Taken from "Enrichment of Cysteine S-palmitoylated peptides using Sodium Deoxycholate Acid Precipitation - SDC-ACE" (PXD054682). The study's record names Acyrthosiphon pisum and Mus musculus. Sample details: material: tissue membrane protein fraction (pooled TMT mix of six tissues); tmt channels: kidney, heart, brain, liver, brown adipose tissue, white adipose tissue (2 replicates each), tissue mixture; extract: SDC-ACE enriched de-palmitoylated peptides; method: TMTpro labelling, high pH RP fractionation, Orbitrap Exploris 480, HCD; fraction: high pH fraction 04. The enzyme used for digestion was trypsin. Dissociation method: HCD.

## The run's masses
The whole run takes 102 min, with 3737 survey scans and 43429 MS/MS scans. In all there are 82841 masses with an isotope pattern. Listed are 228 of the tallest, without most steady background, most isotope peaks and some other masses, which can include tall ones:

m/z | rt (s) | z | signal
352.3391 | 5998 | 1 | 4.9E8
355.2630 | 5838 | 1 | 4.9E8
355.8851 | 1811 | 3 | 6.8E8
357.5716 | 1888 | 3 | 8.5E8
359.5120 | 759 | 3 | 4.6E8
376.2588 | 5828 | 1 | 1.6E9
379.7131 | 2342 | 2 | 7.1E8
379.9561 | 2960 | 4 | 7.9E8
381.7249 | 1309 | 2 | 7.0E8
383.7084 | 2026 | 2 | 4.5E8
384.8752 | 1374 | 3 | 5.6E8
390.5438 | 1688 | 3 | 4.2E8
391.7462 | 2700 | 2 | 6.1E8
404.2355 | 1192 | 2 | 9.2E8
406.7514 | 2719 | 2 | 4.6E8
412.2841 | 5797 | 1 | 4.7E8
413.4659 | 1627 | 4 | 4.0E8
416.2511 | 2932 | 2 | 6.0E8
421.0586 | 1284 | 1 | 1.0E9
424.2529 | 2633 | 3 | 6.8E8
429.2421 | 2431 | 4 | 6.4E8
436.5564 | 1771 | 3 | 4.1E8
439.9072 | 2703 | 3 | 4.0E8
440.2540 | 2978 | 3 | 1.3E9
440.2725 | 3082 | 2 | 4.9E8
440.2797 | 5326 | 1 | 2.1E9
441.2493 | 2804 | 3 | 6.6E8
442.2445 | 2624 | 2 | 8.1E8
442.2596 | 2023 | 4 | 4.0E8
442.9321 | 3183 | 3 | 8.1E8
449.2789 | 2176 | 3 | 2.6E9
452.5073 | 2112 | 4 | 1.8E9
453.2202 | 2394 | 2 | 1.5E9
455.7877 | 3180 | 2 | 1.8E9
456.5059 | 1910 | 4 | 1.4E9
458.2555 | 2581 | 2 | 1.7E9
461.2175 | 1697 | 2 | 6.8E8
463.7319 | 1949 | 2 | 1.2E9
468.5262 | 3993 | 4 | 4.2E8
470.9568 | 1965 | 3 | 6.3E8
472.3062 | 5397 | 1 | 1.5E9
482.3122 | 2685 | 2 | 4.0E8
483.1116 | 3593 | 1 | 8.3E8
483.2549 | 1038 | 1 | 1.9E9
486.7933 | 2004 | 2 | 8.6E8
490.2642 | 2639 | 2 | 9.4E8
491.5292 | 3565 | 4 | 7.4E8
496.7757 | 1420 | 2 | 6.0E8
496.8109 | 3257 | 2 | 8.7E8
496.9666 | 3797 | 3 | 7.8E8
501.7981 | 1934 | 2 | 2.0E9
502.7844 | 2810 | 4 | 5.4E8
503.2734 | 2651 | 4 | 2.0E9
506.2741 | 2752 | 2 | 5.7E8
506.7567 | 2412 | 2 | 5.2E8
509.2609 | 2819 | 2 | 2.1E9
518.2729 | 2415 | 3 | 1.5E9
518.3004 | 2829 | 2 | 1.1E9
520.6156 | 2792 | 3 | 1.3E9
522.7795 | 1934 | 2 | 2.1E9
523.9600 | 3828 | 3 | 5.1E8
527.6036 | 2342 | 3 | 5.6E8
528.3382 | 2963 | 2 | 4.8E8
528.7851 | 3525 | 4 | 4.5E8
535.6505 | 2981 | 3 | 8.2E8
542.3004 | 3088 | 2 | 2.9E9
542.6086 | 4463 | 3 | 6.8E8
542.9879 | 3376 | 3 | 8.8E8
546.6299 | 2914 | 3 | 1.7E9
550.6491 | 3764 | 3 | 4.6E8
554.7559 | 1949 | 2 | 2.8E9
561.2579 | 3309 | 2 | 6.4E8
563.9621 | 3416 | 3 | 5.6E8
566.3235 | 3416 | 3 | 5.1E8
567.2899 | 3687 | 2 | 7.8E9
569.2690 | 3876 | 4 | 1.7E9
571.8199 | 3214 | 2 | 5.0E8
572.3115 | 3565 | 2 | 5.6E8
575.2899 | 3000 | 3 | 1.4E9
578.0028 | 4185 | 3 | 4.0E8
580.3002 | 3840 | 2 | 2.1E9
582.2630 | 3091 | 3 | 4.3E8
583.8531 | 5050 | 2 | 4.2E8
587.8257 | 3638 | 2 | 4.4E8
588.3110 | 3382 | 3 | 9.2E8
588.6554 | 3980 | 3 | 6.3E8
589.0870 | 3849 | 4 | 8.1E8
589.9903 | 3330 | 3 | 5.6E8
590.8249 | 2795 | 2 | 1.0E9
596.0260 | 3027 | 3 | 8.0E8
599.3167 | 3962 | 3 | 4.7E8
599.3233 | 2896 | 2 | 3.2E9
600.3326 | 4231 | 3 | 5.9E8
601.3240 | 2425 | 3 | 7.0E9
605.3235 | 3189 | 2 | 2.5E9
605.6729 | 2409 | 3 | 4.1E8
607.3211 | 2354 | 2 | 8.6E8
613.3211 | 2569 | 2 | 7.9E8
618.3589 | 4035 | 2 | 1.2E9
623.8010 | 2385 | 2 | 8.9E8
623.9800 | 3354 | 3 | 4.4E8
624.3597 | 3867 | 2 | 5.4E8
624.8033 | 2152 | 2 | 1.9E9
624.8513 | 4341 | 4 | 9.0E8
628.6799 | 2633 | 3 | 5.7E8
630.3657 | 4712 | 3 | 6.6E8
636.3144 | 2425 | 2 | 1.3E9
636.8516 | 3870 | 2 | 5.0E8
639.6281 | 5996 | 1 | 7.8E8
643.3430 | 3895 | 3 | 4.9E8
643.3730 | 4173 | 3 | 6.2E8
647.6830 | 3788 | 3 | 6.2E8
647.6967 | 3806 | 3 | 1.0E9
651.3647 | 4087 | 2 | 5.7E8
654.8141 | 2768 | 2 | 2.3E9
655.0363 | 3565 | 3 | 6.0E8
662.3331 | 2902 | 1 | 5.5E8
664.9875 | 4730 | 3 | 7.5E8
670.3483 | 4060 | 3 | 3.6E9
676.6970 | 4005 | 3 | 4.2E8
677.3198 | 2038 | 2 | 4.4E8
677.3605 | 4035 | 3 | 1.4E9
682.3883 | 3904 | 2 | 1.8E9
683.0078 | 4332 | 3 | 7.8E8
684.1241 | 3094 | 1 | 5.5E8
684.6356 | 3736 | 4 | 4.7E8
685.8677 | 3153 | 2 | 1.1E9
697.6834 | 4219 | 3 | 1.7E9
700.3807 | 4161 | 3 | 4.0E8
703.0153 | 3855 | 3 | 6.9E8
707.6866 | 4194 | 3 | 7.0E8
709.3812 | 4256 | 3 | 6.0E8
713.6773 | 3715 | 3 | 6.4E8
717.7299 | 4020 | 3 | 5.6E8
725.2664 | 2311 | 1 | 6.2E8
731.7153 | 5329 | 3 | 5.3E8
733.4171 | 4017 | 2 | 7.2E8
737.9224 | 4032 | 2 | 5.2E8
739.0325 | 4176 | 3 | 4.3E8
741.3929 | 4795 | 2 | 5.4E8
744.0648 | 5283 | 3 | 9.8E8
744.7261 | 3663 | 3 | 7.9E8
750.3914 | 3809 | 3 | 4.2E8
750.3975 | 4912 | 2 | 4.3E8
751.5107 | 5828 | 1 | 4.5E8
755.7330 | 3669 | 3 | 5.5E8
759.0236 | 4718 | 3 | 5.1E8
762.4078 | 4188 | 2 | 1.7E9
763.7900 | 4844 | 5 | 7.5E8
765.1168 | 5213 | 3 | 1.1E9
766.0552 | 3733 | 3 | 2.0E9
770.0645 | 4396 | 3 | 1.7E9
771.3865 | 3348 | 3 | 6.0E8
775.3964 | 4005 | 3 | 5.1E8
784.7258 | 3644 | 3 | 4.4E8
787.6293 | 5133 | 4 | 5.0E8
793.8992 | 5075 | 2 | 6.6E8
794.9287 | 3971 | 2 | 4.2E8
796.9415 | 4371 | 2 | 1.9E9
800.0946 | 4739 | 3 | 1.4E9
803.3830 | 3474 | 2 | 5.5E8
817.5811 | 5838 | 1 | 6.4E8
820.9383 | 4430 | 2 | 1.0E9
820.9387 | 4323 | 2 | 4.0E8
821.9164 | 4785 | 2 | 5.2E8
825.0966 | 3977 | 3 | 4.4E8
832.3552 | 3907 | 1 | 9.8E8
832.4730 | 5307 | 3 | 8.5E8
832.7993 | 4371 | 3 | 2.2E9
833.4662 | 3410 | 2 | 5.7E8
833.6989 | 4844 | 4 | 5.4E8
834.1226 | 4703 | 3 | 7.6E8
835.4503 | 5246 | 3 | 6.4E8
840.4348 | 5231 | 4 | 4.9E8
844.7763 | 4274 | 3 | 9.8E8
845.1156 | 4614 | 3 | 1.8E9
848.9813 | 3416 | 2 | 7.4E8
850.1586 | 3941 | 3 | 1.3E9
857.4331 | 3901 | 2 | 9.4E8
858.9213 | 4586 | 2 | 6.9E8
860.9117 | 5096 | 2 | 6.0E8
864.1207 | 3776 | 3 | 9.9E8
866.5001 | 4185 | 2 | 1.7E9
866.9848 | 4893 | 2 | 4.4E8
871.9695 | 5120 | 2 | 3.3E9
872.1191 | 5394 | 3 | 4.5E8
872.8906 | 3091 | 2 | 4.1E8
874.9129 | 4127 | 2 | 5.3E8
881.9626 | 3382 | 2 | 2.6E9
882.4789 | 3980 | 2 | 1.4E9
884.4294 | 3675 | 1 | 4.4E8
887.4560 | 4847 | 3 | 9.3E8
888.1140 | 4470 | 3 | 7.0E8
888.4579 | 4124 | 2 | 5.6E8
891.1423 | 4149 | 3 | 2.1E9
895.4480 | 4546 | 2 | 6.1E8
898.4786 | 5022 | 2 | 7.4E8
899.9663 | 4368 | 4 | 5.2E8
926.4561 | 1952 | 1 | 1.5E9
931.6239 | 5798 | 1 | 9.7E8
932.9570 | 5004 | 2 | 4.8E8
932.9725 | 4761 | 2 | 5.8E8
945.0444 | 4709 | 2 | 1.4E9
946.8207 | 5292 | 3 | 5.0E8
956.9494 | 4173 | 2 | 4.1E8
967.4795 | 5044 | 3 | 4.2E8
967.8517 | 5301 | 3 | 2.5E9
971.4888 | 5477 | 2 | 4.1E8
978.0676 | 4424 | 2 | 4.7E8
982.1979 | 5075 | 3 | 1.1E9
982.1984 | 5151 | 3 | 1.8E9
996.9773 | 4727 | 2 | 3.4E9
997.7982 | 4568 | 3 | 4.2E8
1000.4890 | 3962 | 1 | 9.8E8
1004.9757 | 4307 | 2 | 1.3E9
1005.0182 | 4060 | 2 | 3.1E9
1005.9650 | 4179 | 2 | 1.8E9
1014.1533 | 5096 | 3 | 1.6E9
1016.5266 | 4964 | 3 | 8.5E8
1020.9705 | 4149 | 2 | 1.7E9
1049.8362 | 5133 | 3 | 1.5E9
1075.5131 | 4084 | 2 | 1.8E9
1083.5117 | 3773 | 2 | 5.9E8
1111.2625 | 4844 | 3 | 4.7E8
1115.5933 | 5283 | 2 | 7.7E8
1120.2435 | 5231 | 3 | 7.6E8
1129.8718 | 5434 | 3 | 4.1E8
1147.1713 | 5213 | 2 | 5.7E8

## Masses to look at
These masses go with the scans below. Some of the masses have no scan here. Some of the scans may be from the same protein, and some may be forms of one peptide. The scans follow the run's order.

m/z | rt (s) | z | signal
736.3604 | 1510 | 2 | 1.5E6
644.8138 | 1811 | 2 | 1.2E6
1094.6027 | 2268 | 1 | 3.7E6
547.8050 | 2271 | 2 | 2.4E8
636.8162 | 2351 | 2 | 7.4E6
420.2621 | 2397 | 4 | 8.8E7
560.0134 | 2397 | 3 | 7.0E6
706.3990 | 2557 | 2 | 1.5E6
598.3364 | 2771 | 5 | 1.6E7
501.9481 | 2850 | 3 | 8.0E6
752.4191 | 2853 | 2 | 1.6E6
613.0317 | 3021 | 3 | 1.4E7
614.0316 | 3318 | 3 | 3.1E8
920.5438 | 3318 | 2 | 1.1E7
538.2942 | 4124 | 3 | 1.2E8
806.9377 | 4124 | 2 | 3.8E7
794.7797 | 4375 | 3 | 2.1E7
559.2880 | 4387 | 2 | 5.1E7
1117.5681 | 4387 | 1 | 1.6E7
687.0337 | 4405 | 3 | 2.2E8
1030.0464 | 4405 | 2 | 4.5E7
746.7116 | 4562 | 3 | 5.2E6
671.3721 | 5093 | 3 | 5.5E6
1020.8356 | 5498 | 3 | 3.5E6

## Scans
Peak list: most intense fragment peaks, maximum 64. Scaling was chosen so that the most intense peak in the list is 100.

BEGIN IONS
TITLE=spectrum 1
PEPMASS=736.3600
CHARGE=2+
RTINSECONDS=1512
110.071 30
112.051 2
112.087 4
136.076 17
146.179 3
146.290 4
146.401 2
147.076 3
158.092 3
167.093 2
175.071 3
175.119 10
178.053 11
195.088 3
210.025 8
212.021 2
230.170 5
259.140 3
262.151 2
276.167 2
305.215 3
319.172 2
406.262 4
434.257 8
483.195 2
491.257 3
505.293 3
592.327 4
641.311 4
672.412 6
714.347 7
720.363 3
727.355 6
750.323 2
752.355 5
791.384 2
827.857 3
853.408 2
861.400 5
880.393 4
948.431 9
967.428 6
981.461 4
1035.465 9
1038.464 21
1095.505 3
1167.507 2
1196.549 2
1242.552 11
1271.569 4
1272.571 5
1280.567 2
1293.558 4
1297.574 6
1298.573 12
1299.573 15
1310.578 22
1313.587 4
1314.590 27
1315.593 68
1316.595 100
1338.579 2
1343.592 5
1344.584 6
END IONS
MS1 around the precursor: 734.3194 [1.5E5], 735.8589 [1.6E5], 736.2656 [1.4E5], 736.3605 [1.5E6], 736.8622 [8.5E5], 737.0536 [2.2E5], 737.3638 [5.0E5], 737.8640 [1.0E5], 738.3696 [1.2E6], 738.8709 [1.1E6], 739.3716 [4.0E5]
Candidate: (tmtpro)-EASC(cam)TQGGTTR (99%)
Assignments: {"175.119": "y1", "434.257": "b1", "967.428": "y9", "727.355": "p-H2O^2", "752.355": "b4", "981.461": "b6", "406.262": "a1", "112.087": "imm. R-NH3", "592.327": "b3", "880.393": "y8", "1095.505": "b8", "505.293": "b2", "158.092": "y1-NH3", "720.363": "y7", "259.140": "y2-NH3", "491.257": "y5", "305.215": "whole tag", "1280.567": "b10-NH3", "853.408": "b5", "276.167": "y2", "1196.549": "b9"}

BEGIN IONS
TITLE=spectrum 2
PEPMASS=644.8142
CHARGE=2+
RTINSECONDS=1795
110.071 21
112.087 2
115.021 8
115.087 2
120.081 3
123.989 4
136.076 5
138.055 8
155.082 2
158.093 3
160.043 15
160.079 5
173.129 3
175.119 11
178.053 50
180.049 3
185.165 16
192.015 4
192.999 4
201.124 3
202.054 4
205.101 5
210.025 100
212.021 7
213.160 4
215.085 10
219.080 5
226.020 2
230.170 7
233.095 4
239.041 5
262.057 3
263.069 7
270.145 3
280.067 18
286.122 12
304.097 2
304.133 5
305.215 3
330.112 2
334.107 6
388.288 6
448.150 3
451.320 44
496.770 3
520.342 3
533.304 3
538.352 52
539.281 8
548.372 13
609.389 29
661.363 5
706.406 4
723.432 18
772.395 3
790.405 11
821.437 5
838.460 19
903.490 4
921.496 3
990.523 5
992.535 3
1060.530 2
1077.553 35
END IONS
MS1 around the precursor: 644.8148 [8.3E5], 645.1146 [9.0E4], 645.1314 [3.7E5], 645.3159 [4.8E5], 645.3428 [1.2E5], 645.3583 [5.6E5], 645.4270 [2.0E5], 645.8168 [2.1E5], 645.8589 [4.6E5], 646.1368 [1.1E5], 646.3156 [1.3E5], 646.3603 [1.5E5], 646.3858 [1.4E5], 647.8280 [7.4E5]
Candidate: MTAM(ox)DNASK(tmtpro) (99%)
Assignments: {"538.352": "y2", "451.320": "y1", "609.389": "y3", "838.460": "y5", "723.432": "y4", "286.122": "b3-H2O", "215.085": "b2-H2O", "334.107": "internal AM(ox)D", "304.133": "b3", "205.101": "a2", "821.437": "y5-NH3", "706.406": "y4-NH3", "233.095": "b2", "921.496": "y6-CH4SO", "305.215": "whole tag", "992.535": "y7-CH4SO", "520.342": "y2-H2O", "448.150": "internal AM(ox)DN"}

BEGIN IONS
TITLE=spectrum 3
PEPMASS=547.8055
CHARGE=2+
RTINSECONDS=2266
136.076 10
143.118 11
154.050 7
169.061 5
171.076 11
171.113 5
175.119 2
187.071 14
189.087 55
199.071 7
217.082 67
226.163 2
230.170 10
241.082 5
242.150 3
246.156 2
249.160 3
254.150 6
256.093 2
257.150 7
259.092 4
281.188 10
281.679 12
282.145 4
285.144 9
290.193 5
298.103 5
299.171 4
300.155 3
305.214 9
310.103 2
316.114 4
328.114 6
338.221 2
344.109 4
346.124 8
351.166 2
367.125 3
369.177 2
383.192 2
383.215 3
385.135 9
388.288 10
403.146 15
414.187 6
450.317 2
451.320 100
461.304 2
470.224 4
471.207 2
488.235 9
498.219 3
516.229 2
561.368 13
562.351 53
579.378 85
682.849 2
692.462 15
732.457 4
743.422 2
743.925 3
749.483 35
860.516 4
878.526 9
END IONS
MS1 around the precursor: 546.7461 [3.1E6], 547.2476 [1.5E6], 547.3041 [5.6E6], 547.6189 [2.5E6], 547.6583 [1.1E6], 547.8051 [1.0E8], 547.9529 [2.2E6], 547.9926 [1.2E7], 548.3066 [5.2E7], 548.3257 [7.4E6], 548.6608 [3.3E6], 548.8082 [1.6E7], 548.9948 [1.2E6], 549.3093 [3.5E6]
Candidate: SEEGLQK(tmtpro) (98%)
Assignments: {"451.320": "y1", "579.378": "y2", "217.082": "b2", "189.087": "a2", "562.351": "y2-NH3", "749.483": "y4", "692.462": "y3", "403.146": "b4", "187.071": "internal EG", "561.368": "y2-H2O", "143.118": "internal GL-CO", "305.214": "whole tag", "878.526": "y5", "488.235": "a5", "385.135": "b4-H2O", "346.124": "b3", "199.071": "b2-H2O", "328.114": "b3-H2O", "169.061": "internal EG-H2O", "298.103": "internal EEG-H2O", "241.082": "internal EE-H2O", "171.113": "internal GL", "282.145": "internal EGL-H2O", "860.516": "y5-H2O", "316.114": "internal EEG", "732.457": "y4-NH3", "299.171": "internal GLQ", "259.092": "internal EE", "498.219": "b5-H2O", "242.150": "internal LQ", "300.155": "internal EGL", "516.229": "b5"}

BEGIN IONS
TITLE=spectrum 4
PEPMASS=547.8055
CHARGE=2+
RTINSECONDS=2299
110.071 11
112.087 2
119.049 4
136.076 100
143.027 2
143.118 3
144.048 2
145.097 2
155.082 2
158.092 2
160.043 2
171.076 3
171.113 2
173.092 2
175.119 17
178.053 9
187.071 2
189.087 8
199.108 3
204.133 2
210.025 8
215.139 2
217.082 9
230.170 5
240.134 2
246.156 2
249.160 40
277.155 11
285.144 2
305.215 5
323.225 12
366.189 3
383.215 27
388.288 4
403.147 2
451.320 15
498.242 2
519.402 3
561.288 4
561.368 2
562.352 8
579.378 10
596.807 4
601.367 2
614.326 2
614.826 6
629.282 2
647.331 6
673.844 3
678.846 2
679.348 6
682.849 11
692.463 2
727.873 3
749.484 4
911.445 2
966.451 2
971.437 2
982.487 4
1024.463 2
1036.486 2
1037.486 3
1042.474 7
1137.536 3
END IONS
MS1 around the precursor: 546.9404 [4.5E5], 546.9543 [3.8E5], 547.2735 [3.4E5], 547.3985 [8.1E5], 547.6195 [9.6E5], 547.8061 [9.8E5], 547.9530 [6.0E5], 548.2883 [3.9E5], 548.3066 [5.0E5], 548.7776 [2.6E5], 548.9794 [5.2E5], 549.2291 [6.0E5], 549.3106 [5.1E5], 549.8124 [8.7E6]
Same precursor as scan 3. Shared peaks include scan 3's b2, b4, y1, y2, y3 and y4.
Candidate: SEEGLQK(tmtpro) (80%); or none of these (20%)
Assignments: {"451.320": "y1", "579.378": "y2", "217.082": "b2", "562.352": "y2-NH3", "189.087": "a2", "305.215": "whole tag", "749.484": "y4", "692.463": "y3", "561.368": "y2-H2O", "403.147": "b4"}

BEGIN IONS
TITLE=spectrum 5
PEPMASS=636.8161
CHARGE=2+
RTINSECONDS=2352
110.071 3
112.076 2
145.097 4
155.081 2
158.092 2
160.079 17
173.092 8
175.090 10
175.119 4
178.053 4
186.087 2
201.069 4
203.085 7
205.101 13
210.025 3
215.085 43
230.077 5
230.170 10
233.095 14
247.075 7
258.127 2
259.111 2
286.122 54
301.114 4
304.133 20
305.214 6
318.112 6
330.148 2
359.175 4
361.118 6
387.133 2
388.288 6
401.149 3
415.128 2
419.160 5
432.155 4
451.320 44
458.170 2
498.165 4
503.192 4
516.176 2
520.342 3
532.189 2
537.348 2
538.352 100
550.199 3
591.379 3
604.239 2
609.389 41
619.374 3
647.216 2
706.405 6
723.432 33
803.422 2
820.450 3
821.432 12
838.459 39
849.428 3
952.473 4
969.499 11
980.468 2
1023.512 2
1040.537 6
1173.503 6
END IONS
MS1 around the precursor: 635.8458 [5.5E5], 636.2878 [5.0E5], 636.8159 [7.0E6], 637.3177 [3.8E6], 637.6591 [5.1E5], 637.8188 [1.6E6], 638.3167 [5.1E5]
Relative to scan 2, this peptide measures about 16.00 Da lighter. Shared peaks include scan 2's b2, b3, y1, y2, y3, y4 and y5.
Candidate: MTAMDNASK(tmtpro) (99%)
Assignments: {"538.352": "y2", "286.122": "b3-H2O", "451.320": "y1", "215.085": "b2-H2O", "609.389": "y3", "838.459": "y5", "723.432": "y4", "304.133": "b3", "233.095": "b2", "205.101": "a2", "821.432": "y5-NH3", "969.499": "y6", "175.090": "internal AM-CO", "173.092": "internal TA", "247.075": "internal MD", "203.085": "internal AM", "305.214": "whole tag", "706.405": "y4-NH3", "318.112": "internal AMD", "1040.537": "y7", "361.118": "internal MDN", "419.160": "internal TAMD", "230.077": "internal DN", "301.114": "internal DNA", "145.097": "internal TA-CO", "432.155": "internal AMDN", "952.473": "y6-NH3", "591.379": "y3-H2O", "520.342": "y2-H2O", "820.450": "y5-H2O", "550.199": "b5", "158.092": "internal NA-CO", "155.081": "internal TA-H2O", "186.087": "internal NA", "647.216": "b6-NH3", "532.189": "b5-H2O", "1023.512": "y7-NH3"}

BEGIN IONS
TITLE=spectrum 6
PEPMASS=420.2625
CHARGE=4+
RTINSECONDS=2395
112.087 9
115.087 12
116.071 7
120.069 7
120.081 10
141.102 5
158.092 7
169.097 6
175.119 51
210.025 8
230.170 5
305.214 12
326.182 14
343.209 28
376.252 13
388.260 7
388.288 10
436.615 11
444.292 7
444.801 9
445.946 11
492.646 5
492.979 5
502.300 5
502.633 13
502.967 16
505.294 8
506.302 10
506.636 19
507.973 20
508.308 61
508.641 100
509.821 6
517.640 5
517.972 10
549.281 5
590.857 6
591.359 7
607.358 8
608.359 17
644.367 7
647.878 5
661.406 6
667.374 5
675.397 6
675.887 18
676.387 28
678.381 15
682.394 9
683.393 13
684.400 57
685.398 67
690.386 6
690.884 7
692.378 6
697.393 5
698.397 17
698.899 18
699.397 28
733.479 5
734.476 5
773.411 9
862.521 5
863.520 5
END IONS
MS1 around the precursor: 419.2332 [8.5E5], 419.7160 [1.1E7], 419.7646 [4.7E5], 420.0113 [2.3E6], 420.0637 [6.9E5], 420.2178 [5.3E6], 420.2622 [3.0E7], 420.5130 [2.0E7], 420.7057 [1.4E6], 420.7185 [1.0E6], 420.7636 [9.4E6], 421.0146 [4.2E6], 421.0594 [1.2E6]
Candidate: (tmtpro)-AERELK(tmtpro)PAR (99%)
Assignments: {"175.119": "y1", "343.209": "y3", "326.182": "y3-NH3", "376.252": "b1", "305.214": "whole tag", "445.946": "b6^3", "112.087": "imm. R-NH3", "444.801": "y5^2", "773.411": "b4-NH3", "505.294": "b2", "158.092": "y1-NH3", "644.367": "b3-NH3", "388.260": "y4^2"}

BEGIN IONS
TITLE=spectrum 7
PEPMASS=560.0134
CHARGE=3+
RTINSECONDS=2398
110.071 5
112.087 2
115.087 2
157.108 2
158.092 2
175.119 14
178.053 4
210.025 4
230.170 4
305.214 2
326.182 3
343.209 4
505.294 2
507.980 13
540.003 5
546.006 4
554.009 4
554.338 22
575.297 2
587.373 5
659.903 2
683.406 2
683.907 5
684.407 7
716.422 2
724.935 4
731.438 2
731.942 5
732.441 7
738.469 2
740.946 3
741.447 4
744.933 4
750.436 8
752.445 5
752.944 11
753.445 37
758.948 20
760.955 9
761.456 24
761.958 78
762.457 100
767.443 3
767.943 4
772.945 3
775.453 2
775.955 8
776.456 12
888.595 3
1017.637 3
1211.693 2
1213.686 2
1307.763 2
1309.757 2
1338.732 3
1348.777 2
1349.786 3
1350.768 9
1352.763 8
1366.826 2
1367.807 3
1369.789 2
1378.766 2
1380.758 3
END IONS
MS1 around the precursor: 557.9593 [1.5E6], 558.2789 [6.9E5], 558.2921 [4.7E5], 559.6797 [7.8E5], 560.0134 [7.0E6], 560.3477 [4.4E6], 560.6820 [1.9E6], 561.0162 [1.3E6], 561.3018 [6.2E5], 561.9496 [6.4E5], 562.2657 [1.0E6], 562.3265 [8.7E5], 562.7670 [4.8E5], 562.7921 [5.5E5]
Same neutral mass as scan 6, at another charge and at about the same time. The peaks in common include scan 6's b2, y1 and y3.
Candidate: (tmtpro)-AERELK(tmtpro)PAR (90%)
Assignments: {"554.338": "p-NH3^3", "175.119": "y1", "587.373": "y7^2", "343.209": "y3", "554.009": "p-H2O^3", "326.182": "y3-NH3", "1017.637": "y6", "888.595": "y5", "659.903": "b6-NH3^2", "505.294": "b2", "112.087": "imm. R-NH3", "157.108": "y1-H2O", "305.214": "whole tag", "158.092": "y1-NH3"}

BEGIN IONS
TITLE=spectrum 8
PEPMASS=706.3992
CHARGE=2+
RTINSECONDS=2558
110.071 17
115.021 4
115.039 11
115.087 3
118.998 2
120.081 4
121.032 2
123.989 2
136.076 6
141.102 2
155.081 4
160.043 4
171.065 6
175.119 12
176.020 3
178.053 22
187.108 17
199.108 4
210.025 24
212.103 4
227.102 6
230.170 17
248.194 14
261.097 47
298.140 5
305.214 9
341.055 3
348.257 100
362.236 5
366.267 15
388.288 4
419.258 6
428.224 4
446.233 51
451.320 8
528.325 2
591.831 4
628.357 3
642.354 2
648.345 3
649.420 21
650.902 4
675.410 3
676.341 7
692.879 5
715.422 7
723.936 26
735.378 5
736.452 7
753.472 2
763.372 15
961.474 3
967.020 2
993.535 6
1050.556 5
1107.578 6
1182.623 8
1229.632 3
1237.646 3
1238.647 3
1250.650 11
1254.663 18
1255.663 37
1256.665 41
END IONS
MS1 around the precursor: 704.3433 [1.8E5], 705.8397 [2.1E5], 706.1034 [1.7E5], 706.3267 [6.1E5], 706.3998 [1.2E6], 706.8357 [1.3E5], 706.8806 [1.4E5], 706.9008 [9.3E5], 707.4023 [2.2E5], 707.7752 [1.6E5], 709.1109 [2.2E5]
Candidate: (tmtpro)-GGPC(cam)SPTK(tmtpro) (90%)
Assignments: {"649.420": "y3", "763.372": "b5", "305.214": "whole tag", "451.320": "y1", "736.452": "y4", "676.341": "b4", "419.258": "b2", "993.535": "y6", "735.378": "a5", "362.236": "b1", "1050.556": "y7", "961.474": "b7", "648.345": "a4"}

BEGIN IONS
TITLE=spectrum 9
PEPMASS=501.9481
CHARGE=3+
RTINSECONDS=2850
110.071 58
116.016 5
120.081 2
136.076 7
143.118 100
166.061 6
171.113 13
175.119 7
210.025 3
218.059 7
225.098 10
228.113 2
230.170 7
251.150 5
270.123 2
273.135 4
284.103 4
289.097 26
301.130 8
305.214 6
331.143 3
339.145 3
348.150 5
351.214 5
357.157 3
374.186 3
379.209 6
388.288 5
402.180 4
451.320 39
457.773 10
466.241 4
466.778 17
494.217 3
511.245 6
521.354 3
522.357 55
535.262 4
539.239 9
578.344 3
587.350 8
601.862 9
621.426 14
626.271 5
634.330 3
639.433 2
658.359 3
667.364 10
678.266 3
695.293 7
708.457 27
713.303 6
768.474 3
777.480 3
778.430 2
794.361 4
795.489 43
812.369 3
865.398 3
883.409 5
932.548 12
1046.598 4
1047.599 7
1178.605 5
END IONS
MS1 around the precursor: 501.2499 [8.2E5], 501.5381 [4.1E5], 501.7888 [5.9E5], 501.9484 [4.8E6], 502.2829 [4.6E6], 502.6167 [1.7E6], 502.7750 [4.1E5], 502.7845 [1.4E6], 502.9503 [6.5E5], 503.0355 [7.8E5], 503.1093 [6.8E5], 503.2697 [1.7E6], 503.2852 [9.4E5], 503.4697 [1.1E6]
Candidate: GLC(cam)GAIHSSVAK(tmtpro) (99%)
Assignments: {"143.118": "a2", "110.071": "imm. H", "522.357": "y2", "795.489": "y5", "451.320": "y1", "708.457": "y4", "289.097": "internal C(cam)GA", "466.778": "y6^2", "621.426": "y3", "171.113": "b2", "932.548": "y6", "457.773": "y6-H2O^2", "667.364": "y10^2", "225.098": "internal HS", "587.350": "y9^2", "218.059": "internal C(cam)G", "305.214": "whole tag", "379.209": "internal GAIH", "251.150": "internal IH", "883.409": "b9", "402.180": "internal LC(cam)GA", "331.143": "b3", "777.480": "y5-H2O", "658.359": "y10-H2O^2", "578.344": "y9-H2O^2", "865.398": "b9-H2O"}

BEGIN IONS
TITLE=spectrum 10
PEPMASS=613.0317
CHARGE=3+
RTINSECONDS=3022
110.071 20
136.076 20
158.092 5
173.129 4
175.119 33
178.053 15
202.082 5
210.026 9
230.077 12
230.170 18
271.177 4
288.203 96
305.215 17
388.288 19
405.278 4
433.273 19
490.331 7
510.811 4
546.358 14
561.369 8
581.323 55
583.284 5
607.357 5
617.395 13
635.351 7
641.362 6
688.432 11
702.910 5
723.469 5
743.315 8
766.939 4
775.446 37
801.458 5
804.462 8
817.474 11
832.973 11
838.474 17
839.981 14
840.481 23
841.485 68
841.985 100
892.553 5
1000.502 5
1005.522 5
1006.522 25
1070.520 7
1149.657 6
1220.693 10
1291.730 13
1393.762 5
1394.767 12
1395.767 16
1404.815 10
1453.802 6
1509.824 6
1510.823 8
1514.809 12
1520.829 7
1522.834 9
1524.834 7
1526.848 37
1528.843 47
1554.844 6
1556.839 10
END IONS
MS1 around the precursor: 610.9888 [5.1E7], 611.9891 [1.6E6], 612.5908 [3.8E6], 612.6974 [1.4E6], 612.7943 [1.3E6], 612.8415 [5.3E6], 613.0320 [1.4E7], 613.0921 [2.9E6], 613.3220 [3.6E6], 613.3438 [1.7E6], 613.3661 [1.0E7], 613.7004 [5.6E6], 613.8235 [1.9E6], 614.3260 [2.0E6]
Candidate: (tmtpro)-QLAAEQGK(tmtpro)DIR (99%)
Assignments: {"288.203": "y2", "775.446": "b9^2", "175.119": "y1", "433.273": "b1", "305.215": "whole tag", "546.358": "b2", "617.395": "b3", "1291.730": "y9", "817.474": "b5", "688.432": "b4", "1220.693": "y8", "1404.815": "y10", "1149.657": "y7", "158.092": "y1-NH3", "702.910": "y10^2", "892.553": "y5", "607.357": "p-NH3^3", "405.278": "a1", "510.811": "y6^2", "766.939": "b9-NH3^2", "271.177": "y2-NH3"}

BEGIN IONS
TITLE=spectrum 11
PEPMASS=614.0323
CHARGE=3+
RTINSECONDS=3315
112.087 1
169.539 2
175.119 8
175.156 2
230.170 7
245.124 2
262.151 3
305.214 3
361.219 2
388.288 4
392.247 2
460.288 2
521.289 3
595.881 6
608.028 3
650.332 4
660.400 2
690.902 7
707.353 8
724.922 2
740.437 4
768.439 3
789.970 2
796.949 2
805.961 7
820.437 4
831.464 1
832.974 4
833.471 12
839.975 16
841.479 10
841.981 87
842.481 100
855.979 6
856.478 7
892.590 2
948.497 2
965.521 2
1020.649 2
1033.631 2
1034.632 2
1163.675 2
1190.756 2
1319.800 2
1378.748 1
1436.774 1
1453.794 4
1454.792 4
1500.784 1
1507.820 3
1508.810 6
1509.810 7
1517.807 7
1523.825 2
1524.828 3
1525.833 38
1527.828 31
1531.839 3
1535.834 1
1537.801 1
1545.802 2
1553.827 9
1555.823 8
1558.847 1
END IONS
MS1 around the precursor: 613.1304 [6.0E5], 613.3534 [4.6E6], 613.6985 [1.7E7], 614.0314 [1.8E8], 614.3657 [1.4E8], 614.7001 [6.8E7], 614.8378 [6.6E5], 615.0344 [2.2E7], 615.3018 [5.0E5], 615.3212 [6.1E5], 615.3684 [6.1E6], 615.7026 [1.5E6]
Candidate: (tmtpro)-SEEGLQK(tmtpro)VVSR (99%)
Assignments: {"707.353": "b4", "175.119": "y1", "690.902": "b7^2", "595.881": "y8^2", "820.437": "b5", "740.437": "b8^2", "650.332": "b3", "521.289": "b2", "305.214": "whole tag", "608.028": "p-H2O^3", "262.151": "y2", "660.400": "y9^2", "1190.756": "y8", "948.497": "b6", "460.288": "y4", "1020.649": "y6", "789.970": "b9^2", "361.219": "y3", "724.922": "y10^2", "392.247": "b1", "1319.800": "y9", "892.590": "y5", "245.124": "y2-NH3", "112.087": "imm. R-NH3"}

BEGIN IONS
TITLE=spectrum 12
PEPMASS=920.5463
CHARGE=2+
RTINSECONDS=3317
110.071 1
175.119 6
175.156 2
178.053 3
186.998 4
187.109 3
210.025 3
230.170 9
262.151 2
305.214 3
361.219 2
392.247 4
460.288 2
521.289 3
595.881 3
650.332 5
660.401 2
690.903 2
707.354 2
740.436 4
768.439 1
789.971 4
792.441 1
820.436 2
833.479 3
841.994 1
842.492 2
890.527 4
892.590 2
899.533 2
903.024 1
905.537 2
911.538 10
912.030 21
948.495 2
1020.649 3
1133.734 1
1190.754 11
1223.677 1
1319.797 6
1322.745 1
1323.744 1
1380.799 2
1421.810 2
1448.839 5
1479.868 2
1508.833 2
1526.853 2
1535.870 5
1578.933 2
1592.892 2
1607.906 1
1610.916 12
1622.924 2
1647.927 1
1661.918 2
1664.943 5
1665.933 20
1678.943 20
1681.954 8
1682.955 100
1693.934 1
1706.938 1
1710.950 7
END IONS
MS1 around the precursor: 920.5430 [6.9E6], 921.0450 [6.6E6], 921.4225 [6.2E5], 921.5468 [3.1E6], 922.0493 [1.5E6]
The same neutral mass as scan 11, in a different charge state and at about the same time. Recurring here: that scan's y3, y4, y5, y6, y8, y8^2, y9 and y9^2.
Candidate: (tmtpro)-SEEGLQK(tmtpro)VVSR (99%)
Assignments: {"912.030": "p-NH3^2", "1190.754": "y8", "911.538": "p-H2O^2", "175.119": "y1", "1319.797": "y9", "1448.839": "y10", "650.332": "b3", "789.971": "b9^2", "392.247": "b1", "740.436": "b8^2", "305.214": "whole tag", "521.289": "b2", "1020.649": "y6", "595.881": "y8^2", "833.479": "b10^2", "948.495": "b6", "820.436": "b5", "262.151": "y2", "460.288": "y4", "892.590": "y5", "690.903": "b7^2", "361.219": "y3", "707.354": "b4", "660.401": "y9^2", "1380.799": "b7", "1479.868": "b8", "1578.933": "b9", "1133.734": "y7", "792.441": "a5"}

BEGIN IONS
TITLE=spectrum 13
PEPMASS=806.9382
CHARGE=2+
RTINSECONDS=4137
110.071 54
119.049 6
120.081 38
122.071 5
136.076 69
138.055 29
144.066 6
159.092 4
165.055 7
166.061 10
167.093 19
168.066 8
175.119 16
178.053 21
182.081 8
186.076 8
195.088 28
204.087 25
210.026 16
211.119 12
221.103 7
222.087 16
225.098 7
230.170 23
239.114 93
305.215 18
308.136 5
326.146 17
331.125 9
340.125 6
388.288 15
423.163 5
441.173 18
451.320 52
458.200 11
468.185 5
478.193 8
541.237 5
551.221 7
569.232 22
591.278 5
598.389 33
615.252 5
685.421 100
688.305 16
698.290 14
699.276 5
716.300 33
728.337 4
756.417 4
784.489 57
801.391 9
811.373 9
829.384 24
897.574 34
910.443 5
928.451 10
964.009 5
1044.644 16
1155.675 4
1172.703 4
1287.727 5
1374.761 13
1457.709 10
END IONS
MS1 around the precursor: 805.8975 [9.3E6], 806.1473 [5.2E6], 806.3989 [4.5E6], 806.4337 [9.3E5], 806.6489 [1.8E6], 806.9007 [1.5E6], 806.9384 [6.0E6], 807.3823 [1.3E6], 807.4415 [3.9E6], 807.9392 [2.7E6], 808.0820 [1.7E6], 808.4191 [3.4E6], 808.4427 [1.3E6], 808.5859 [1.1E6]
Candidate: THSDQFLVSFK(tmtpro) (99%)
Assignments: {"685.421": "y3", "239.114": "b2", "784.489": "y4", "110.071": "imm. H", "451.320": "y1", "120.081": "imm. F", "897.574": "y5", "716.300": "b6", "598.389": "y2", "829.384": "b7", "569.232": "b5", "441.173": "b4", "305.215": "whole tag", "326.146": "b3", "1044.644": "y6", "688.305": "a6", "698.290": "b6-H2O", "1374.761": "y9", "211.119": "a2", "928.451": "b8", "811.373": "b7-H2O", "801.391": "a7", "331.125": "internal SDQ", "478.193": "internal SDQF", "551.221": "b5-H2O", "225.098": "internal HS", "221.103": "b2-H2O", "340.125": "internal HSD", "468.185": "internal HSDQ", "308.136": "b3-H2O", "423.163": "b4-H2O", "910.443": "b8-H2O", "1287.727": "y8", "699.276": "b6-NH3", "541.237": "a5", "1155.675": "y7-NH3", "1172.703": "y7", "756.417": "y10^2"}

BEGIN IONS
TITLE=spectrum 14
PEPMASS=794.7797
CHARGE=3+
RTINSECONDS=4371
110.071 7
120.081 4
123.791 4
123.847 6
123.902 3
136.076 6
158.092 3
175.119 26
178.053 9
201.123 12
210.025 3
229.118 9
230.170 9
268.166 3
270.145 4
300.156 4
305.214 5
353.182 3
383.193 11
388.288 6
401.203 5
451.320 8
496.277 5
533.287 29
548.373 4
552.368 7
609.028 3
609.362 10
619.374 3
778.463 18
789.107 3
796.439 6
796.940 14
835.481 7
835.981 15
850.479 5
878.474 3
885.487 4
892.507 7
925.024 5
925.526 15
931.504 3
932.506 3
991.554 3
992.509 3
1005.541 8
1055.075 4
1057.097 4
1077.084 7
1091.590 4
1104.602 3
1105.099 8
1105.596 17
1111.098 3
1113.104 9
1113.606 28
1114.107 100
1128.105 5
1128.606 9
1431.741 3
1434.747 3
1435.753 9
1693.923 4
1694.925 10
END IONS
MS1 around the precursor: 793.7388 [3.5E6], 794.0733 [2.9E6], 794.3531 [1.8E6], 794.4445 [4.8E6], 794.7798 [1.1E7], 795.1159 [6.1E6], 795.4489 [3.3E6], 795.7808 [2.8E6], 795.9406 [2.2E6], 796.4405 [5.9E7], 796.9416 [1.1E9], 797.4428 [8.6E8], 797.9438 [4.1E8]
Candidate: DIATIVADK(tmtpro)C(cam)VNPETK(tmtpro) (99%)
Assignments: {"778.463": "y4", "201.123": "a2", "383.193": "b4-H2O", "229.118": "b2", "451.320": "y1", "552.368": "y2", "892.507": "y5", "305.214": "whole tag", "496.277": "b5-H2O", "401.203": "b4", "300.156": "b3", "885.487": "y10^2", "789.107": "p-NH3^3"}

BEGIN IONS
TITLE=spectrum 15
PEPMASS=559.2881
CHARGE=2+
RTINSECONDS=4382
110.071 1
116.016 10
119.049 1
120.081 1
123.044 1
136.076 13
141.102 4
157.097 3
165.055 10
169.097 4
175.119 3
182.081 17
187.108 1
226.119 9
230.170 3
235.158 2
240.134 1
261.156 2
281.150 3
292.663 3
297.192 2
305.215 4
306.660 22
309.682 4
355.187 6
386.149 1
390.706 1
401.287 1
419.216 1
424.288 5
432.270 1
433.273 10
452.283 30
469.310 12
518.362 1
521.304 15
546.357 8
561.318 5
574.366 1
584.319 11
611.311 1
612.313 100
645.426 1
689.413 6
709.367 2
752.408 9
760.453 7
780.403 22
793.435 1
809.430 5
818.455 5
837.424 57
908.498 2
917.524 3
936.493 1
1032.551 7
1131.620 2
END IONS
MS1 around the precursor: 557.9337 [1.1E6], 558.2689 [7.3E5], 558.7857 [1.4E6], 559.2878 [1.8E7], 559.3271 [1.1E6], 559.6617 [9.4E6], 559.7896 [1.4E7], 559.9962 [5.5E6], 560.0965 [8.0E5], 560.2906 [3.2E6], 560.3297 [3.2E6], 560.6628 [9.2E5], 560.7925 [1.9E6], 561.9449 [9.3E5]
Candidate: (tmtpro)-FC(cam)PAGVY (99%)
Assignments: {"612.313": "b2", "837.424": "b5", "452.283": "b1", "780.403": "b4", "182.081": "y1", "136.076": "imm. Y", "584.319": "a2", "752.408": "a4", "226.119": "internal PAG", "809.430": "a5", "424.288": "a1", "169.097": "internal PA", "305.215": "whole tag", "141.102": "internal PA-CO", "281.150": "y2", "157.097": "internal GV", "908.498": "a6", "709.367": "b3", "936.493": "b6", "120.081": "imm. F", "386.149": "internal C(cam)PAG"}

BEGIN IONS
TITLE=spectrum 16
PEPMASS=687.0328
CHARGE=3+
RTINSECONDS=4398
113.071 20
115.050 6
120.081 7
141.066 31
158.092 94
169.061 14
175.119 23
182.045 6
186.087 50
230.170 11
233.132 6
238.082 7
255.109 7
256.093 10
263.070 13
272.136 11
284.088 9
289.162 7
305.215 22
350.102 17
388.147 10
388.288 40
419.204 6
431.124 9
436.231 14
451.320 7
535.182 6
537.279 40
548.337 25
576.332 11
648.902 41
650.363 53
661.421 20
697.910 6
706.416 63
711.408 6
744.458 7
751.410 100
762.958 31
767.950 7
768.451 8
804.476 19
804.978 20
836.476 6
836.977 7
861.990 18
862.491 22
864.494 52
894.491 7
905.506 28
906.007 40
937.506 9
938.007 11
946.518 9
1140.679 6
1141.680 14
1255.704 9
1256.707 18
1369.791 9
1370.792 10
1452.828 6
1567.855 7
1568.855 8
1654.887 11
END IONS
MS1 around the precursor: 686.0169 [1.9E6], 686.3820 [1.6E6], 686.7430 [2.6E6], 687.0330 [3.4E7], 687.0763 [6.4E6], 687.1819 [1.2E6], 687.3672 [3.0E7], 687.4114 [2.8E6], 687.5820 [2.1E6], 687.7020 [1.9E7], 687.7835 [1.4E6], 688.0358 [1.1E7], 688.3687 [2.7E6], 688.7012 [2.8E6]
Candidate: NASDM(ox)IDK(tmtpro)LTLTFNR (99%)
Assignments: {"751.410": "y6", "158.092": "a2", "706.416": "y9^2", "650.363": "y5", "864.494": "y7", "186.087": "b2", "648.902": "y8^2", "906.007": "y13-CH4SO^2 M+1", "537.279": "y4", "762.958": "y10^2", "905.506": "y13-CH4SO^2", "548.337": "internal DK(tmtpro)", "175.119": "y1", "305.215": "whole tag", "804.978": "y11-CH4SO^2 M+1", "661.421": "internal IDK(tmtpro)", "804.476": "y11-CH4SO^2", "350.102": "internal SDM(ox)", "169.061": "b2-NH3", "436.231": "y3", "263.070": "internal DM(ox)", "272.136": "y2-NH3", "938.007": "y13^2 M+1", "256.093": "b3-NH3", "388.147": "b4", "937.506": "y13^2", "836.977": "y11^2 M+1", "255.109": "b3-H2O", "289.162": "y2", "120.081": "imm. F", "419.204": "y3-NH3", "836.476": "y11^2", "535.182": "b5"}

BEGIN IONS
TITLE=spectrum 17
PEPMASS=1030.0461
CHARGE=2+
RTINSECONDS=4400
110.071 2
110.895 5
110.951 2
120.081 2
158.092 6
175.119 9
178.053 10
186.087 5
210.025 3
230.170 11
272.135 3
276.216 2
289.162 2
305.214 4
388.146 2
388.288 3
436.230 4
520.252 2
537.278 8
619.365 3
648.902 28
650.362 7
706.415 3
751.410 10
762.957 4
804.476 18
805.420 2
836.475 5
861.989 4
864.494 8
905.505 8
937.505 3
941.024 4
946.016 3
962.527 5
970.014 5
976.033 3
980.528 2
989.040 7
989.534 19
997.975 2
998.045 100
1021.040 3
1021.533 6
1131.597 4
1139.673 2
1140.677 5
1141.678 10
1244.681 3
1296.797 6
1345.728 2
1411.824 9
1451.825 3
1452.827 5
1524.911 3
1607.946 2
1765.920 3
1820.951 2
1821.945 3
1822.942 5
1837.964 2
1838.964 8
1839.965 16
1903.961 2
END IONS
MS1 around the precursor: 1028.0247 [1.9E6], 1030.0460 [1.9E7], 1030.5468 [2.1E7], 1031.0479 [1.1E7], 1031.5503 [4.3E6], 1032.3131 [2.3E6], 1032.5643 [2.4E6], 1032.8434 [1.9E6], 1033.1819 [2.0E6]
Same neutral mass as scan 16, at another charge and at about the same time. The peaks in common include that scan's y5, y6, y7, y8^2, y9^2, y10^2, y11^2 and y13^2.
Candidate: NASDM(ox)IDK(tmtpro)LTLTFNR (99%)
Assignments: {"998.045": "p-CH4SO^2", "648.902": "y8^2", "804.476": "y11-CH4SO^2", "751.410": "y6", "175.119": "y1", "1411.824": "y9", "537.278": "y4", "905.505": "y13-CH4SO^2", "864.494": "y7", "650.362": "y5", "1021.533": "p-NH3^2", "1296.797": "y8", "158.092": "a2", "836.475": "y11^2", "186.087": "b2", "305.214": "whole tag", "436.230": "y3", "762.957": "y10^2", "1131.597": "b8-CH4SO", "706.415": "y9^2", "1244.681": "b9-CH4SO", "272.135": "y2-NH3", "1021.040": "p-H2O^2", "937.505": "y13^2", "1524.911": "y10", "388.146": "b4", "289.162": "y2", "520.252": "y4-NH3", "1607.946": "y11-CH4SO", "1345.728": "b10-CH4SO", "120.081": "imm. F"}

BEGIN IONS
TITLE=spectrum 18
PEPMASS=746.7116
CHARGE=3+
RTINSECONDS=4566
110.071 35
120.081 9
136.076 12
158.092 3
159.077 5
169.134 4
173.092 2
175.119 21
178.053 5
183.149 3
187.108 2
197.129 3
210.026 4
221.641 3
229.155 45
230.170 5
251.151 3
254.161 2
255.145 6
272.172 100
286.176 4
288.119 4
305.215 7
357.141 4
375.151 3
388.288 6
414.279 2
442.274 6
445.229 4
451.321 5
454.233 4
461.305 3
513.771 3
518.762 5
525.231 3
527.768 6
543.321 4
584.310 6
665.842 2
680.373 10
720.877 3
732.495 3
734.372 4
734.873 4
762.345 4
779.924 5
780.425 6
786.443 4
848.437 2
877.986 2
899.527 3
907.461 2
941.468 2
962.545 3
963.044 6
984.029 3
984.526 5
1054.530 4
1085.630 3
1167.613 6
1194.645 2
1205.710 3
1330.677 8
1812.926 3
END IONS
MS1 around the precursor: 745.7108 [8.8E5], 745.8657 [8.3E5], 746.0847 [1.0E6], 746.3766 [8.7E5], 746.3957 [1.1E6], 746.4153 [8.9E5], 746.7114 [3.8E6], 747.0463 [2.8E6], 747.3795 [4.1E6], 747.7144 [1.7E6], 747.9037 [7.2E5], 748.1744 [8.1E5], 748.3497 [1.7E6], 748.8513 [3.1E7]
Candidate: (tmtpro)-HTYGGSFLYHLNEGEPL (99%)
Assignments: {"229.155": "y2", "110.071": "imm. H", "136.076": "imm. Y", "120.081": "imm. F", "1330.677": "b9", "305.215": "whole tag", "1167.613": "b8", "584.310": "b8^2", "442.274": "b1", "527.768": "b7^2", "518.762": "b7-H2O^2", "543.321": "b2", "454.233": "b6^2", "445.229": "b6-H2O^2", "734.873": "b10^2 M+1", "1054.530": "b7", "734.372": "b10^2", "221.641": "b1^2", "907.461": "b6", "665.842": "b9^2", "414.279": "a1"}

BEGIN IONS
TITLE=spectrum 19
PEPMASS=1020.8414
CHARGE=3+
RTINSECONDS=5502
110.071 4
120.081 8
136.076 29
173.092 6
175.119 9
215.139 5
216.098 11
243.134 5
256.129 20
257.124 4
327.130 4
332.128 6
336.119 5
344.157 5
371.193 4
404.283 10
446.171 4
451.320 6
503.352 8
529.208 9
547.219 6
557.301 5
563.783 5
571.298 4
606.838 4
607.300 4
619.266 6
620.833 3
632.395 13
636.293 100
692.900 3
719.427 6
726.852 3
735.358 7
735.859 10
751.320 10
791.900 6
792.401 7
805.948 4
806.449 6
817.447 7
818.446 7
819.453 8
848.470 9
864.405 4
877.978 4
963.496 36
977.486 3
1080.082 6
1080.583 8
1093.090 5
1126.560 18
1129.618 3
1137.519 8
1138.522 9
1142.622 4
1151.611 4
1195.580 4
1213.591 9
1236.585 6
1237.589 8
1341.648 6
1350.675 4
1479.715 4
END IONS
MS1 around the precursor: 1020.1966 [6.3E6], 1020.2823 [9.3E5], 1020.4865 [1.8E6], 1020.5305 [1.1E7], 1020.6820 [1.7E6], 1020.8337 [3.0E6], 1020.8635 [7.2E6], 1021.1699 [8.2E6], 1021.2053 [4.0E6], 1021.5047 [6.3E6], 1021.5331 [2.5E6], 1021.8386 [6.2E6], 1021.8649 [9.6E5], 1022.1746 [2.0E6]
Candidate: (tmtpro)-VVESEDYSQQLEIVC(cam)LIDPGC(cam)FR (99%)
Assignments: {"636.293": "y5", "963.496": "b6", "136.076": "imm. Y", "1126.560": "b7", "632.395": "b3", "216.098": "internal SQ", "751.320": "y6", "404.283": "b1", "1213.591": "b8", "848.470": "b5", "175.119": "y1", "1138.522": "y9 M+1", "503.352": "b2", "120.081": "imm. F", "1137.519": "y9", "1237.589": "y10 M+1", "1236.585": "y10", "619.266": "y5-NH3", "1341.648": "b9", "719.427": "b4", "215.139": "internal LE-CO", "243.134": "internal LE", "344.157": "internal SQQ", "1195.580": "b8-H2O", "864.405": "y7", "371.193": "internal QLE", "257.124": "internal QQ", "977.486": "y8"}

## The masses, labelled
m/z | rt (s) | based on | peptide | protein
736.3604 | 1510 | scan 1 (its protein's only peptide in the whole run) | (tmtpro)-EASC(cam)TQGGTTR | Irak1 (rests on one peptide)
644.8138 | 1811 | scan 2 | MTAM(ox)DNASK(tmtpro) | Atp5f1c
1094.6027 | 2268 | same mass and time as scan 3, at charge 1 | SEEGLQK(tmtpro) | Hsd11b1
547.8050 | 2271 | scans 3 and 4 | SEEGLQK(tmtpro) | Hsd11b1
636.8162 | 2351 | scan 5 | MTAMDNASK(tmtpro) | Atp5f1c
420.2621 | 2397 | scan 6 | (tmtpro)-AERELK(tmtpro)PAR | Atp5f1c
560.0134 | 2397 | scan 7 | (tmtpro)-AERELK(tmtpro)PAR | Atp5f1c
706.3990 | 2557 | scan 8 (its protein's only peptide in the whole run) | (tmtpro)-GGPC(cam)SPTK(tmtpro) | Magi3 (rests on one peptide)
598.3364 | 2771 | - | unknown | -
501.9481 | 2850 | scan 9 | GLC(cam)GAIHSSVAK(tmtpro) | Atp5f1c
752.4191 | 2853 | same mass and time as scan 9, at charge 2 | GLC(cam)GAIHSSVAK(tmtpro) | Atp5f1c
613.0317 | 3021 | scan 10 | (tmtpro)-QLAAEQGK(tmtpro)DIR | Etfdh
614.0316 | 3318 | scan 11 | (tmtpro)-SEEGLQK(tmtpro)VVSR | Hsd11b1
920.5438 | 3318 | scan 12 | (tmtpro)-SEEGLQK(tmtpro)VVSR | Hsd11b1
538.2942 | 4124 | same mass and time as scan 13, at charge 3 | THSDQFLVSFK(tmtpro) | Atp5f1c
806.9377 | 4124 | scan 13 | THSDQFLVSFK(tmtpro) | Atp5f1c
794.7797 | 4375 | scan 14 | DIATIVADK(tmtpro)C(cam)VNPETK(tmtpro) | Sbds
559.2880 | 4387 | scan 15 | (tmtpro)-FC(cam)PAGVY | Etfdh
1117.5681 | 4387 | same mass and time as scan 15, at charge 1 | (tmtpro)-FC(cam)PAGVY | Etfdh
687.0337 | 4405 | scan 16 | NASDM(ox)IDK(tmtpro)LTLTFNR | Atp5f1c
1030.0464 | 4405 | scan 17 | NASDM(ox)IDK(tmtpro)LTLTFNR | Atp5f1c
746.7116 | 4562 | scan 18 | (tmtpro)-HTYGGSFLYHLNEGEPL | Etfdh
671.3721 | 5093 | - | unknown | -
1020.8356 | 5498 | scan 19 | (tmtpro)-VVESEDYSQQLEIVC(cam)LIDPGC(cam)FR | Sbds

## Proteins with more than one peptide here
- Scans 2, 5, 6, 7, 9, 13, 16 and 17: 5 peptides of ATP synthase F(1) complex subunit gamma, mitochondrial (Atp5f1c, Q91VR2). These scans cover residues 59-67, 101-112, 144-154 and 254-277 of its 298 residues.
- Scans 3, 11 and 12: 2 peptides of 11-beta-hydroxysteroid dehydrogenase 1 (Hsd11b1, P50172). These scans cover residues 67-77 of its 292 residues. Scan 4 may belong here too.
- Scans 10, 15 and 18: 3 peptides of Electron transfer flavoprotein-ubiquinone oxidoreductase, mitochondrial (Etfdh, Q921G7). These scans cover residues 88-98, 301-317 and 559-565 of its 616 residues.
- Scans 14 and 19: 2 peptides of Ribosome maturation protein SBDS (Sbds, P70122). These scans cover residues 110-125 and 196-218 of its 250 residues.